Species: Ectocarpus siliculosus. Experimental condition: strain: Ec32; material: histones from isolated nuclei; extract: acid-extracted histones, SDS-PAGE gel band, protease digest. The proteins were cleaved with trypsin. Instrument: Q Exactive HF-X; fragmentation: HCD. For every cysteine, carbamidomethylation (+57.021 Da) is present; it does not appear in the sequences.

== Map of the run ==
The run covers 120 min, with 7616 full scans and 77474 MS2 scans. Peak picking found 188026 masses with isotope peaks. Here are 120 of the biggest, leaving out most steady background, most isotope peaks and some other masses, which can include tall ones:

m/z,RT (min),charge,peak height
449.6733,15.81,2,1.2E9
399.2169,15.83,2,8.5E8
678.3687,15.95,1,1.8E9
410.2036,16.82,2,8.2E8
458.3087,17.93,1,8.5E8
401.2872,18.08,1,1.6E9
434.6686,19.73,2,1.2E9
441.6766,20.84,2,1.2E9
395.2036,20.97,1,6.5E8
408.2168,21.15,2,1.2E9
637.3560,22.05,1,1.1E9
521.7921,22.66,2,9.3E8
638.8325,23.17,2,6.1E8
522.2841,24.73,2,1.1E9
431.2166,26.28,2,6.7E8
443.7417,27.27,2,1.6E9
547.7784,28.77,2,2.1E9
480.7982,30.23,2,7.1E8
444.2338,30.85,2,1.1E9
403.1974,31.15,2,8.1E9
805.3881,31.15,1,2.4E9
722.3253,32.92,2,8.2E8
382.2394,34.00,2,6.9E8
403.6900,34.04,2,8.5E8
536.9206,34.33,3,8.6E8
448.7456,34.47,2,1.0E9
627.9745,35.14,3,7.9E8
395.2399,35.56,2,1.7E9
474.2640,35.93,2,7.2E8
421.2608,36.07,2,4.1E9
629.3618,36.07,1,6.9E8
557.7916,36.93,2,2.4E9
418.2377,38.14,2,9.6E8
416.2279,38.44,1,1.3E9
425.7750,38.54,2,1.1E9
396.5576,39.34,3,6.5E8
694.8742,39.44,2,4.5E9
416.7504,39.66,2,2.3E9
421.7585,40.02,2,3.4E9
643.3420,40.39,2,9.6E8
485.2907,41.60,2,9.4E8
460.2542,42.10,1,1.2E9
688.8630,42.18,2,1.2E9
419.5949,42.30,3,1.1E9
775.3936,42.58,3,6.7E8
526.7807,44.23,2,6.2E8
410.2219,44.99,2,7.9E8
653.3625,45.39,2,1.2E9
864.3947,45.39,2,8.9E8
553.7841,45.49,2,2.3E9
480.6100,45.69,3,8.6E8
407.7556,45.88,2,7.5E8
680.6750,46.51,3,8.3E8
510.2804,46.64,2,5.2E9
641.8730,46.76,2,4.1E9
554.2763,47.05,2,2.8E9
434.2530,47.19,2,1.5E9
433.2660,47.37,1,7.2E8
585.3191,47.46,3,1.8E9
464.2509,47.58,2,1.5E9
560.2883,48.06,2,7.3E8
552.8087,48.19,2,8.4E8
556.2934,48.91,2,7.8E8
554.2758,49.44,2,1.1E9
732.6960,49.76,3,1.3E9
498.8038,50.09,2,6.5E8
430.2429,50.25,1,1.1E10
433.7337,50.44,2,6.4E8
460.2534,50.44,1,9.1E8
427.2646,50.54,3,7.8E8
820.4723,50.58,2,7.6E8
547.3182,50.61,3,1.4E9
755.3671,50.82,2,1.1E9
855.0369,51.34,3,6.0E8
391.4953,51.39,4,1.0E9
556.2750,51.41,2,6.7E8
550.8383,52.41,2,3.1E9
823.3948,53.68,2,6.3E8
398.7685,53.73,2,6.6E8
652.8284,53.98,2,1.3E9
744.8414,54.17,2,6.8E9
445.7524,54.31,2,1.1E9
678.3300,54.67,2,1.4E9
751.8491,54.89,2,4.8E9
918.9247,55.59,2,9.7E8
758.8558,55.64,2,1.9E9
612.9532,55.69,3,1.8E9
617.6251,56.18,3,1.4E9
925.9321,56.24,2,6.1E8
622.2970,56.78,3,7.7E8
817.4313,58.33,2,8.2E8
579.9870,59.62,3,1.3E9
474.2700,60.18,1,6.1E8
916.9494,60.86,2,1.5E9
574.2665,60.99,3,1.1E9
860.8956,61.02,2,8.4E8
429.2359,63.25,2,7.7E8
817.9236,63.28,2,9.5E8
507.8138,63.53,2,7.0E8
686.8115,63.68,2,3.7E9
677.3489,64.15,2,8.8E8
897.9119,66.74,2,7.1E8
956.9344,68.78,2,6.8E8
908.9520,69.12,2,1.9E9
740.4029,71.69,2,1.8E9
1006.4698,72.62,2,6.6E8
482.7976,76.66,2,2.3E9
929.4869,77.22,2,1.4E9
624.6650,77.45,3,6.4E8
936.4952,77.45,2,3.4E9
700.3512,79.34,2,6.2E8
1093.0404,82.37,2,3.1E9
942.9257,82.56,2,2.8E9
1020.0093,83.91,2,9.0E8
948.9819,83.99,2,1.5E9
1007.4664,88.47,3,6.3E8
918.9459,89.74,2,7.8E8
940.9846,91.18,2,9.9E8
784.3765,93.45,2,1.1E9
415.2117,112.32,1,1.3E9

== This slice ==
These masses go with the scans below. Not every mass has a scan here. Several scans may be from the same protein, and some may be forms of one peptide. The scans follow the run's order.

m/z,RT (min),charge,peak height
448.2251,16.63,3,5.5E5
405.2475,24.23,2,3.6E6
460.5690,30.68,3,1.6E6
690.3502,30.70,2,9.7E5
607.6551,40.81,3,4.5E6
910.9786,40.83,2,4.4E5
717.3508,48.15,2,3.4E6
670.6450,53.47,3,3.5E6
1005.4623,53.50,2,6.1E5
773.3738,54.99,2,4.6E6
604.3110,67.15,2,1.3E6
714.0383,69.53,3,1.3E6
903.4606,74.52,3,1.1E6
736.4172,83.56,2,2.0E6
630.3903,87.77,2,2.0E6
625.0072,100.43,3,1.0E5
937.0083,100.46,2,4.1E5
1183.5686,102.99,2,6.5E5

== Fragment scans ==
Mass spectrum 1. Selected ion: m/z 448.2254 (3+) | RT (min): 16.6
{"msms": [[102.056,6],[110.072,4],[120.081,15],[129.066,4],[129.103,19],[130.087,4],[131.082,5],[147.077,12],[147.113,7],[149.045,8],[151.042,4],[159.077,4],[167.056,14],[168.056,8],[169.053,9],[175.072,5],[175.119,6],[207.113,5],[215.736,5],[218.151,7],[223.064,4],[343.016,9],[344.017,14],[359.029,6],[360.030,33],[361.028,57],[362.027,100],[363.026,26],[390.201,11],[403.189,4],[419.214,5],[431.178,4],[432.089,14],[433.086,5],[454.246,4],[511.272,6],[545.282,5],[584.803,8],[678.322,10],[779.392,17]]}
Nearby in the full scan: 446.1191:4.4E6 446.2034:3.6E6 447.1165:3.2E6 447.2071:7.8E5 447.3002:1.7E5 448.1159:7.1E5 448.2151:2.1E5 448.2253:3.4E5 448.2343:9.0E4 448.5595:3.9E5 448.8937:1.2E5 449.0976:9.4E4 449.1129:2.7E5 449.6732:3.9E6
Peak annotations: 779.39 y6 | 120.08 imm F | 147.08 a2 | 390.20 y6++ | 584.80 y9++ | 175.12 y1 | 511.27 y8++ | 175.07 b2 | 419.21 y10+++ | 545.28 y4 | 110.07 imm H | 454.25 y7++
Proposed peptides: {"SSFNKPHNQQR": "near certain"}
From: EF-hand domain-containing protein (Esi_0000_0293, D8LB75)

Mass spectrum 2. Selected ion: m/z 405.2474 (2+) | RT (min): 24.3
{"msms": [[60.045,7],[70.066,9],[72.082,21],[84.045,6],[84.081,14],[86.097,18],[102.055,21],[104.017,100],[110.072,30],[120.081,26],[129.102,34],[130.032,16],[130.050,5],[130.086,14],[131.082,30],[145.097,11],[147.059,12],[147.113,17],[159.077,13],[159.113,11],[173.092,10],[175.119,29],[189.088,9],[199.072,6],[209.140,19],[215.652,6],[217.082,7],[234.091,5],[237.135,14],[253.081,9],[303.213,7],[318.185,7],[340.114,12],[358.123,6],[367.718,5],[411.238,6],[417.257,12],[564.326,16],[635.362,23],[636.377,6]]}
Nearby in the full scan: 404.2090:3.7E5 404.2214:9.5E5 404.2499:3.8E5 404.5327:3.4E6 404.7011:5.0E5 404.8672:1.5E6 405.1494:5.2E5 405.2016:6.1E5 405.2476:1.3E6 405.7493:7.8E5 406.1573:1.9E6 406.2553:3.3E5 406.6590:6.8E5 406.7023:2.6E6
Peak annotations: 129.10 y1-H2O | 110.07 imm H | 102.06 imm E | 72.08 imm V | 209.14 a2 | 86.10 imm L/I | 147.11 y1 | 237.14 b2 | 84.08 imm K-NH3 | 130.09 y1-NH3 | 84.05 imm E-H2O
Proposed peptides: {"HVLLAEK": "very likely"}
From: EF-hand domain-containing protein (Esi_0000_0293, D8LB75)

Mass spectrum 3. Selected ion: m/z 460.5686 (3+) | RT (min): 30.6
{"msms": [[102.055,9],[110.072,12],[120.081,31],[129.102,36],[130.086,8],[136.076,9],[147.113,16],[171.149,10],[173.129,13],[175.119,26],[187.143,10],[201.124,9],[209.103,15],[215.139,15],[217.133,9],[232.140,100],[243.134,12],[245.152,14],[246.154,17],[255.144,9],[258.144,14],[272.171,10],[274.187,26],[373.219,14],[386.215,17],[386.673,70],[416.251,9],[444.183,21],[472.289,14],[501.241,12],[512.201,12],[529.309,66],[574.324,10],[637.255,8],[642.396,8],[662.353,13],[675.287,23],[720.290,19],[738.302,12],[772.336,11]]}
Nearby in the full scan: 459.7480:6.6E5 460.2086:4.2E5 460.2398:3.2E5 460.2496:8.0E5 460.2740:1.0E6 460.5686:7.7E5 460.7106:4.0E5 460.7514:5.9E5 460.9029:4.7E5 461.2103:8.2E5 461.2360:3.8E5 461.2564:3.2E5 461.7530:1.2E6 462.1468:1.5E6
Peak annotations: 529.31 y5 | 175.12 y1 | 720.29 b7-H2O | 209.10 b2 | 258.14 GVT internal | 373.22 y3 | 472.29 y4 | 738.30 b7 | 110.07 imm H | 272.17 y2 | 102.06 imm E | 255.14 y2-NH3 | 637.26 b6 | 642.40 y6
Proposed peptides: {"AHPSDETLGVTPR": "near certain"}
From: EF-hand domain-containing protein (Esi_0000_0293, D8LB75)

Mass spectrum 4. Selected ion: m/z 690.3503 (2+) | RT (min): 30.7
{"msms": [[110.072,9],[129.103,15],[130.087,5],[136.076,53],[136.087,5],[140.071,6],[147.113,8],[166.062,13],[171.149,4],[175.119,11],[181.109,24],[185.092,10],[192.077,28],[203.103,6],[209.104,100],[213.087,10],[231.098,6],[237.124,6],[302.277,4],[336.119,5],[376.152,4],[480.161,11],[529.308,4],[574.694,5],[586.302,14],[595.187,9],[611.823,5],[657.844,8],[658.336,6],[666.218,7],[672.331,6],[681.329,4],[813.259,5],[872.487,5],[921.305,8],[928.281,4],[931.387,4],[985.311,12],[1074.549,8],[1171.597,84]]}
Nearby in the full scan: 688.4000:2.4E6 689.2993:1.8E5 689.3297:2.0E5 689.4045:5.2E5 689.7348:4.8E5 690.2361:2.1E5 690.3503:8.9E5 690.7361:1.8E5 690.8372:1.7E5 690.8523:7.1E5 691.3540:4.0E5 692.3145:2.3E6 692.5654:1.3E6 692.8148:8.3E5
The same neutral mass as scan 3, at another charge and at about the same time. The peaks in common include that scan's b2, y1 and y5.
Peak annotations: 209.10 b2 | 1171.60 y11 | 181.11 a2 | 586.30 y11++ | 175.12 y1 | 213.09 ET-H2O internal | 185.09 PS internal | 110.07 imm H | 1074.55 y10 | 203.10 ET-CO internal | 231.10 ET internal | 872.49 y8 | 529.31 y5
Proposed peptides: {"AHPSDETLGVTPR": "very likely"}
From: EF-hand domain-containing protein (Esi_0000_0293, D8LB75)

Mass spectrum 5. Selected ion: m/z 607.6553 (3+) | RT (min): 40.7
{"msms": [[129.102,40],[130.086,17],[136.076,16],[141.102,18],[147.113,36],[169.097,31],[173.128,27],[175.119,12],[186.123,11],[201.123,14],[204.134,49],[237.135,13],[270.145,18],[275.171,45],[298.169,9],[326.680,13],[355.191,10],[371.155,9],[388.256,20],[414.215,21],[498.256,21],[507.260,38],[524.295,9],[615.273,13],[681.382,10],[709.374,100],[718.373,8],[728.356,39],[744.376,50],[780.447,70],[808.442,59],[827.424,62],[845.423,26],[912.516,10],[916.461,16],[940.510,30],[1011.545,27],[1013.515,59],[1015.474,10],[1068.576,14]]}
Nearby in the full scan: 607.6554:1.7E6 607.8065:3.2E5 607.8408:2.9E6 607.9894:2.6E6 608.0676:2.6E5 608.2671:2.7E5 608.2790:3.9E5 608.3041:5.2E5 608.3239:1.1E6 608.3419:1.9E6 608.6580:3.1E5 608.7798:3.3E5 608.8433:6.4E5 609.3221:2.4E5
Peak annotations: 709.37 b9 | 780.45 a10 | 1013.52 y9 | 808.44 b10 | 744.38 y6 | 129.10 y1-H2O | 507.26 y9++ | 147.11 y1 | 169.10 PA internal | 845.42 y7 | 414.22 y7-H2O++ | 498.26 y9-H2O++ | 141.10 PA-CO internal | 270.15 PAT internal | 130.09 y1-NH3 | 916.46 y8 | 326.68 b8++ | 237.14 b2-NH3 | 681.38 a9 | 355.19 b9++ | 524.30 b6 | 298.17 b7++
Proposed peptides: {"RPGAAAAGGVPATPEELEK": "near certain"}
From: EF-hand domain-containing protein (Esi_0000_0293, D8LB75)
Likely also present: RDDEVIVIAGK [z=2] - 204.13 y2 | 275.17 y3 | 388.26 y4 | 615.27 b5 | 728.36 b6 | 827.42 b7 | 940.51 b8 | 1011.55 b9

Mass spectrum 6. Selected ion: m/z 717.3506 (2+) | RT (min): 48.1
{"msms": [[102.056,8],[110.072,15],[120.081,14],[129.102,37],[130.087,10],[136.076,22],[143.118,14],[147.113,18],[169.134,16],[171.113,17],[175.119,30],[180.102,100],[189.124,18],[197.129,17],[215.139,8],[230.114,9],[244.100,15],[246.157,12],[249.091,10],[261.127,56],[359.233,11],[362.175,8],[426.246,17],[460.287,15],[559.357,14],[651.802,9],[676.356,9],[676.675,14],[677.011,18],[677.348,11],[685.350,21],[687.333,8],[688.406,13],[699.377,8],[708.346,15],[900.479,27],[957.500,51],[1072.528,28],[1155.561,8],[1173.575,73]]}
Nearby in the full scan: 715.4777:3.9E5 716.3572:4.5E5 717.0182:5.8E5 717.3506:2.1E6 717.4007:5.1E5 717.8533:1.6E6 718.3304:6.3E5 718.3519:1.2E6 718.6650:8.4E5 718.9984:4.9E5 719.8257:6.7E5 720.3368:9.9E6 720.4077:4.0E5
Peak annotations: 1173.58 y11 | 261.13 b2 | 957.50 y9 | 175.12 y1 | 1072.53 y10 | 900.48 y8 | 685.35 p-CH4SO++ | 197.13 b2-CH4SO | 460.29 y4 | 708.35 p-H2O++ | 559.36 y5 | 688.41 y6 | 246.16 y2 | 249.09 M[Oxidation]T internal | 651.80 y12-H2O++ | 1155.56 y11-H2O | 215.14 TL internal | 362.18 b3 | 102.06 imm E
Proposed peptides: {"LM[Oxidation]TDGPDEVTLAR": "near certain"}
From: EF-hand domain-containing protein (Esi_0000_0293, D8LB75)

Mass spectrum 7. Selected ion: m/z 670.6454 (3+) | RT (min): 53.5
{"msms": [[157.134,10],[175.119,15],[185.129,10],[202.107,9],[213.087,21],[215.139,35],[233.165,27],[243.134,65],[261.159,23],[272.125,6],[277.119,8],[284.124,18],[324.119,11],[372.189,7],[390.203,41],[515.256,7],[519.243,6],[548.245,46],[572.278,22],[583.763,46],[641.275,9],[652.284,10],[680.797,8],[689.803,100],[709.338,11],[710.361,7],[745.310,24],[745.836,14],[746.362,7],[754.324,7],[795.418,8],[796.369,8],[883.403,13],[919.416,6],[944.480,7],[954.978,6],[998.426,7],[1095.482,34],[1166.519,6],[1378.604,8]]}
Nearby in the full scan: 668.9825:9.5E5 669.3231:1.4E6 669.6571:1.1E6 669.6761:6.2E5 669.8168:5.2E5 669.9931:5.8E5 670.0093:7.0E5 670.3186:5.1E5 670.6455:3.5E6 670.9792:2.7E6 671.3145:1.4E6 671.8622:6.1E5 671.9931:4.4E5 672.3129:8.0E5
Peak annotations: 689.80 y14++ | 243.13 b2 | 583.76 y12++ | 548.25 y11++ | 390.20 b3 | 215.14 a2 | 1095.48 y11 | 233.17 FL-CO internal | 261.16 FL internal | 572.28 y6 | 213.09 PD internal | 284.12 PDA internal | 175.12 y1 | 883.40 y9 | 709.34 y7 | 641.28 y13++ | 680.80 y14-H2O++ | 277.12 EF internal | 1378.60 y14 | 796.37 y8 | 998.43 y10 | 515.26 y5 | 754.32 y15++ | 372.19 b3-H2O | 1166.52 y12 | 519.24 EFLE internal
Proposed peptides: {"LEFLEPDAPDSSHGGPGER": "near certain"}
From: EF-hand domain-containing protein (Esi_0000_0293, D8LB75)

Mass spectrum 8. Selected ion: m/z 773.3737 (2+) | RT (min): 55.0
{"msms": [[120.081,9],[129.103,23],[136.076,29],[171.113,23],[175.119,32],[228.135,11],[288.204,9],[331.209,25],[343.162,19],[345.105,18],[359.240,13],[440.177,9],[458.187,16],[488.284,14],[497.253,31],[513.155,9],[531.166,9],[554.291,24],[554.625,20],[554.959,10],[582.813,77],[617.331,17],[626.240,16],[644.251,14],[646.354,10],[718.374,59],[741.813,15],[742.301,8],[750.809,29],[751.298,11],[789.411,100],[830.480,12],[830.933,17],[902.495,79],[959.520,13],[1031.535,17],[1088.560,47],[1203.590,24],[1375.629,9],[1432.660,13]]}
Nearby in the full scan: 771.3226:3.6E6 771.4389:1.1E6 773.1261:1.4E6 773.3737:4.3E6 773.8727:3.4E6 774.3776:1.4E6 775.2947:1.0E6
Peak annotations: 789.41 y7 | 902.50 y8 | 718.37 y6 | 1088.56 y10 | 175.12 y1 | 1203.59 y11 | 171.11 b2 | 343.16 b4 | 345.11 GGDD internal | 1031.54 y9 | 617.33 y5 | 626.24 b7-H2O | 458.19 b5 | 644.25 b7 | 488.28 y4 | 359.24 y3 | 1432.66 y14 | 228.14 b3 | 440.18 b5-H2O | 1375.63 y13 | 288.20 y2
Proposed peptides: {"LGGDDGELATEEALR": "near certain"}
From: EF-hand domain-containing protein (Esi_0000_0293, D8LB75)

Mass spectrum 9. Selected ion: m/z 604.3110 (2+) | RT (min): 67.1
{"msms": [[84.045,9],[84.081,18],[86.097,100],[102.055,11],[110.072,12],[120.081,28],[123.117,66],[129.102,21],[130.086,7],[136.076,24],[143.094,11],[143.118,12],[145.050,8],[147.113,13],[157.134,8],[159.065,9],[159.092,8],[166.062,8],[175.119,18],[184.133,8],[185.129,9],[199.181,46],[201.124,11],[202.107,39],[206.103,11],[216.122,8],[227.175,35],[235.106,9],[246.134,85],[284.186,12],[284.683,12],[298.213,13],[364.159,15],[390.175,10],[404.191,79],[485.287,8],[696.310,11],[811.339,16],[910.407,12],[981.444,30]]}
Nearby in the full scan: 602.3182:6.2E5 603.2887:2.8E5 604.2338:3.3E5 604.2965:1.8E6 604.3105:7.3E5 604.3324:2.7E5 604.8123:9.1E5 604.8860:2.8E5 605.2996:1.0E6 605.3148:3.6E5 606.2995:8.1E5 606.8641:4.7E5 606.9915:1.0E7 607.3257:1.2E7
Peak annotations: 86.10 imm L/I | 199.18 a2 | 227.18 b2 | 981.44 y8 | 120.08 imm F | 175.12 y1 | 811.34 y6 | 298.21 b3 | 910.41 y7 | 696.31 y5 | 84.05 imm Q-NH3
Proposed peptides: {"ILAVDFDQMR": "near certain"}
From: EF-hand domain-containing protein (Esi_0000_0293, D8LB75)

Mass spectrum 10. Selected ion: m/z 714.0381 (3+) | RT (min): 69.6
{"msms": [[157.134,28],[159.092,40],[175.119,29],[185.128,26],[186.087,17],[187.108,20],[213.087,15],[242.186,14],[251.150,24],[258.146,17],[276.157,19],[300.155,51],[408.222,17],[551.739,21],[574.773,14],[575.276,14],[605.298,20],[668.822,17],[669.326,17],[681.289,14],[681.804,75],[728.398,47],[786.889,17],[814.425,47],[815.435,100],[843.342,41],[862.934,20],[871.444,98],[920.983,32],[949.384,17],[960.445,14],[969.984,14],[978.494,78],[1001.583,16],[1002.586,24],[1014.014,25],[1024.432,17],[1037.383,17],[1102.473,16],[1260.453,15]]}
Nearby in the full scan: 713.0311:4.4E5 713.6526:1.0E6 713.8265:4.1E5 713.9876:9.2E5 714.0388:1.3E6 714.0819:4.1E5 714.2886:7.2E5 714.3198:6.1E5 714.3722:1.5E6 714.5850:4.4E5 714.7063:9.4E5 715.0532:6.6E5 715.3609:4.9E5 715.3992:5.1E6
Peak annotations: 871.44 y16++ | 978.49 y18++ | 300.16 b3 | 728.40 y13++ | 814.43 y15++ | 920.98 y17++ | 175.12 y1 | 157.13 a2 | 185.13 b2 | 1014.01 y19++ | 862.93 y16-NH3++ | 969.98 y18-NH3++
Proposed peptides: {"LADVNGDGNLDRAEVEALLR": "very likely"}
From: EF-hand domain-containing protein (Esi_0000_0293, D8LB75)

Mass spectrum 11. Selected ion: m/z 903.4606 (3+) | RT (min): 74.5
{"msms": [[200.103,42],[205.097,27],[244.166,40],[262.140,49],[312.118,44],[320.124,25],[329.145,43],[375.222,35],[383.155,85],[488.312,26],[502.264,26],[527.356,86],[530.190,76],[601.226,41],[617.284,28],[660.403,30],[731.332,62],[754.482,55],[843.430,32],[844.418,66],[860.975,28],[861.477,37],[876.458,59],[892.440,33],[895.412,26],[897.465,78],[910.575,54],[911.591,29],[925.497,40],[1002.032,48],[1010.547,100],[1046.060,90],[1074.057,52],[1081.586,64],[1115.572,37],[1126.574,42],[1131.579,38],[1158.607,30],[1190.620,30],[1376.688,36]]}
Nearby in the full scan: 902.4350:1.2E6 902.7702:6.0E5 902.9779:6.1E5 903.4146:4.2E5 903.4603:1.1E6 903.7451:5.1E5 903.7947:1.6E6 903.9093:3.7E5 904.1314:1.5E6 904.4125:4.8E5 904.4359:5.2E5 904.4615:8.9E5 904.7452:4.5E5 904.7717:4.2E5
Peak annotations: 1010.55 y19++ | 1046.06 y20++ | 383.16 b4-NH3 | 897.47 p-H2O+++ | 530.19 b5-NH3 | 1081.59 y21++ | 262.14 y2 | 1002.03 y19-NH3++ | 312.12 b3-NH3 | 329.15 b3 | 200.10 b2 | 601.23 b6-NH3 | 925.50 y17++ | 861.48 y16++ isotope | 375.22 y3 | 1190.62 y23++ | 660.40 y6 | 860.98 y16++ | 488.31 y4
Proposed peptides: {"QAEAM[Oxidation]AAGIEGVNHNQANLLTALIDK": "very likely"}
From: EF-hand domain-containing protein (Esi_0000_0293, D8LB75)

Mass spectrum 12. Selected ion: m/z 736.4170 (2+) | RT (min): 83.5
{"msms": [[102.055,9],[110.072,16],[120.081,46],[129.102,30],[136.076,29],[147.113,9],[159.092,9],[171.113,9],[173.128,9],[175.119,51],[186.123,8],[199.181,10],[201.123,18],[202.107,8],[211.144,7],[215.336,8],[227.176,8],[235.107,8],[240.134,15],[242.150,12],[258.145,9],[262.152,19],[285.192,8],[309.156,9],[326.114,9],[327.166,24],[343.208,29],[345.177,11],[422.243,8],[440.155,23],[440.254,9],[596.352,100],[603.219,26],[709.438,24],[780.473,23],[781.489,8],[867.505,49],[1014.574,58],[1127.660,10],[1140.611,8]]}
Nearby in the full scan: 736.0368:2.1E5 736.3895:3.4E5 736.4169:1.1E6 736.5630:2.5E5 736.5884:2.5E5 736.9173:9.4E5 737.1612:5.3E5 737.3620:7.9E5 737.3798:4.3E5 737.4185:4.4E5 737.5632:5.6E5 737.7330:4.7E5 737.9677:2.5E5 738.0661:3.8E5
Peak annotations: 596.35 y6 | 1014.57 y10 | 175.12 y1 | 867.51 y9 | 120.08 imm F | 343.21 y3 | 327.17 b4-H2O | 709.44 y7 | 780.47 y8 | 201.12 SL internal | 240.13 b3-H2O | 345.18 b4 | 1127.66 y11 | 258.15 b3 | 440.25 b5-H2O | 173.13 SL-CO internal | 422.24 PGVPA internal | 235.11 FS internal | 211.14 LP internal
Proposed peptides: {"GSLSLFSALPGVPAR": "near certain"}
From: Nuclear cap-binding protein subunit 1 (Esi_0155_0015, D8LFZ4)

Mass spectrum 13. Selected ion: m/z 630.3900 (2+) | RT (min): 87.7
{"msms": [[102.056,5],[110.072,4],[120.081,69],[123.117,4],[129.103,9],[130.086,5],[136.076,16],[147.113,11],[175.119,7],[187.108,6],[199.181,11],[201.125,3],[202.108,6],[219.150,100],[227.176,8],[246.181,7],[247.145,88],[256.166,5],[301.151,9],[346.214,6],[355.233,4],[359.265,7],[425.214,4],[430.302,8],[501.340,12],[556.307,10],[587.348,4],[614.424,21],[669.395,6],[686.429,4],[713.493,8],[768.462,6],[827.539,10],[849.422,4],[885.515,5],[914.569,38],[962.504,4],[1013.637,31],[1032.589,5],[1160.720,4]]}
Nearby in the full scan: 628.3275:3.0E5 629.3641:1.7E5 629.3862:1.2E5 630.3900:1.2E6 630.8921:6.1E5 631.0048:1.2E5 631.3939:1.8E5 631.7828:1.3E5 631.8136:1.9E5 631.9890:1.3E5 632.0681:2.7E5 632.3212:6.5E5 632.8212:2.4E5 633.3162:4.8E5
Peak annotations: 219.15 a2 | 247.15 b2 | 120.08 imm F | 914.57 y9 | 1013.64 y10 | 614.42 y6 | 501.34 y5 | 147.11 y1 | 827.54 y8 | 129.10 y1-H2O | 301.15 VSN internal | 713.49 y7 | 430.30 y4 | 359.27 y3 | 246.18 y2 | 187.11 VS internal | 346.21 b3 | 130.09 y1-NH3 | 256.17 LAA internal | 355.23 VLAA internal
Proposed peptides: {"VFVSNVLAALVK": "near certain"}
From: Nuclear cap-binding protein subunit 1 (Esi_0155_0015, D8LFZ4)

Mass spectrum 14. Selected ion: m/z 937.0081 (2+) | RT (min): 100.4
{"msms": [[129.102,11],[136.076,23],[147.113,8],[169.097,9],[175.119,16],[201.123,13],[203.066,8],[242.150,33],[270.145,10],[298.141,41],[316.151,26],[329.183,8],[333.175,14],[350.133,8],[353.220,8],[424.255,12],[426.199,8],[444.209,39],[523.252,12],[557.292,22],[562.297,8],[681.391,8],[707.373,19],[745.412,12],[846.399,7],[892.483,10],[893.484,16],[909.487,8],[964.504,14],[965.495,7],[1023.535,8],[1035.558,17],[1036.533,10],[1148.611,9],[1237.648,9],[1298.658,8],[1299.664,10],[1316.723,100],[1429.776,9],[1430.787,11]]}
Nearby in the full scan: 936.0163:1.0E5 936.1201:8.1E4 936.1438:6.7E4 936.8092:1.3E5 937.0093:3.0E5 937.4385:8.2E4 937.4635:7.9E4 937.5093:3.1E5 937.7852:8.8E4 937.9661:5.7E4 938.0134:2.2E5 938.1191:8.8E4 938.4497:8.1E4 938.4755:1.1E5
Peak annotations: 1316.72 y13 | 298.14 b3-H2O | 444.21 b4 | 242.15 LQ internal | 316.15 b3 | 557.29 b5 | 707.37 y6 | 1035.56 y10 | 964.50 y9 | 201.12 SL internal | 424.26 PALAA internal | 523.25 y4 | 129.10 y1-H2O | 892.48 b9-NH3 | 169.10 PA internal | 203.07 b2 | 147.11 y1 | 329.18 SLQ internal | 353.22 PALA internal | 426.20 b4-H2O
Proposed peptides: {"DSLQLPALAASVAINDFK": "near certain"}
From: EF-hand domain-containing protein (Esi_0000_0293, D8LB75)

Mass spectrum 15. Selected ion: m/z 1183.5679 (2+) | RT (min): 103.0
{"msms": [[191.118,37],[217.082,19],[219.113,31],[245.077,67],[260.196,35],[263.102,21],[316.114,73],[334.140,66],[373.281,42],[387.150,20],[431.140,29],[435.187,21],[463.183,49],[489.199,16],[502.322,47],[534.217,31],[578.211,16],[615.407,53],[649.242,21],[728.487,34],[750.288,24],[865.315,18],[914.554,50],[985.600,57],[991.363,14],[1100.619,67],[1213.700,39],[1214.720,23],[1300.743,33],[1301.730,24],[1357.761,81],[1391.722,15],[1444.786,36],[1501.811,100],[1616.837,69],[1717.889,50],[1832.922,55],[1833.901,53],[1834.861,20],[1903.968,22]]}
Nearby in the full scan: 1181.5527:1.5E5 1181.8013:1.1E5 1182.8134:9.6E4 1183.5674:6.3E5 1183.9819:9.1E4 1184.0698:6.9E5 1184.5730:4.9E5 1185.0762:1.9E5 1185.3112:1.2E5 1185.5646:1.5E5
Peak annotations: 1501.81 y15 | 1357.76 y13 | 316.11 DEA internal | 1616.84 y16 | 1100.62 y10 | 245.08 DE internal | 334.14 b3 | 985.60 y9 | 1832.92 y18 | 615.41 y5 | 914.55 y8 | 1717.89 y17 | 463.18 b4 | 502.32 y4 | 373.28 y3 | 1213.70 y11 | 191.12 a2 | 1444.79 y14 | 260.20 y2 | 728.49 y6 | 1300.74 y12 | 219.11 b2 | 534.22 b5 | 431.14 DEAD internal | 750.29 b7 | 1903.97 y19 | 435.19 a4 | 649.24 b6 | 263.10 FD internal | 217.08 DT internal | 865.32 b8 | 991.36 b10-H2O
Proposed peptides: {"AFDEADTDGSGSLDAGEILELLK": "near certain"}
From: EF-hand domain-containing protein (Esi_0000_0293, D8LB75)

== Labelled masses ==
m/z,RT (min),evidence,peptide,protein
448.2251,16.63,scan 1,SSFNKPHNQQR,EF-hand domain-containing protein (D8LB75)
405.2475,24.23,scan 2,HVLLAEK,EF-hand domain-containing protein (D8LB75)
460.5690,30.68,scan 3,AHPSDETLGVTPR,EF-hand domain-containing protein (D8LB75)
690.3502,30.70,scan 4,AHPSDETLGVTPR,EF-hand domain-containing protein (D8LB75)
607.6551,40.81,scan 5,RPGAAAAGGVPATPEELEK,EF-hand domain-containing protein (D8LB75)
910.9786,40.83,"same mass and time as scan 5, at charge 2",RPGAAAAGGVPATPEELEK,EF-hand domain-containing protein (D8LB75)
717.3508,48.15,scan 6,LM[Oxidation]TDGPDEVTLAR,EF-hand domain-containing protein (D8LB75)
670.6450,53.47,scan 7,LEFLEPDAPDSSHGGPGER,EF-hand domain-containing protein (D8LB75)
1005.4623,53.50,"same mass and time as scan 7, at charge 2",LEFLEPDAPDSSHGGPGER,EF-hand domain-containing protein (D8LB75)
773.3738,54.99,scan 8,LGGDDGELATEEALR,EF-hand domain-containing protein (D8LB75)
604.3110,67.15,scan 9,ILAVDFDQMR,EF-hand domain-containing protein (D8LB75)
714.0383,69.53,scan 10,LADVNGDGNLDRAEVEALLR,EF-hand domain-containing protein (D8LB75)
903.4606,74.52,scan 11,QAEAM[Oxidation]AAGIEGVNHNQANLLTALIDK,EF-hand domain-containing protein (D8LB75)
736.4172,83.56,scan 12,GSLSLFSALPGVPAR,Nuclear cap-binding protein subunit 1 (D8LFZ4)
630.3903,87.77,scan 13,VFVSNVLAALVK,Nuclear cap-binding protein subunit 1 (D8LFZ4)
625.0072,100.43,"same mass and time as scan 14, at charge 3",DSLQLPALAASVAINDFK,EF-hand domain-containing protein (D8LB75)
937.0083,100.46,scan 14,DSLQLPALAASVAINDFK,EF-hand domain-containing protein (D8LB75)
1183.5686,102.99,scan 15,AFDEADTDGSGSLDAGEILELLK,EF-hand domain-containing protein (D8LB75)

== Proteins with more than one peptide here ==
- Scans 1, 2, 3, 4, 5, 6, 7, 8, 9, 10, 11, 14 and 15: 12 peptides of EF-hand domain-containing protein (Esi_0000_0293, D8LB75). These scans cover residues 30-48, 64-70, 129-154, 253-265, 287-297, 386-395, 442-460, 677-691, 694-711, 1223-1242, 1286-1298 and 1307-1329 of its 3009 residues.
- Scans 12 and 13: 2 peptides of Nuclear cap-binding protein subunit 1 (Esi_0155_0015, D8LFZ4). These scans cover residues 567-578 and 865-879 of its 934 residues.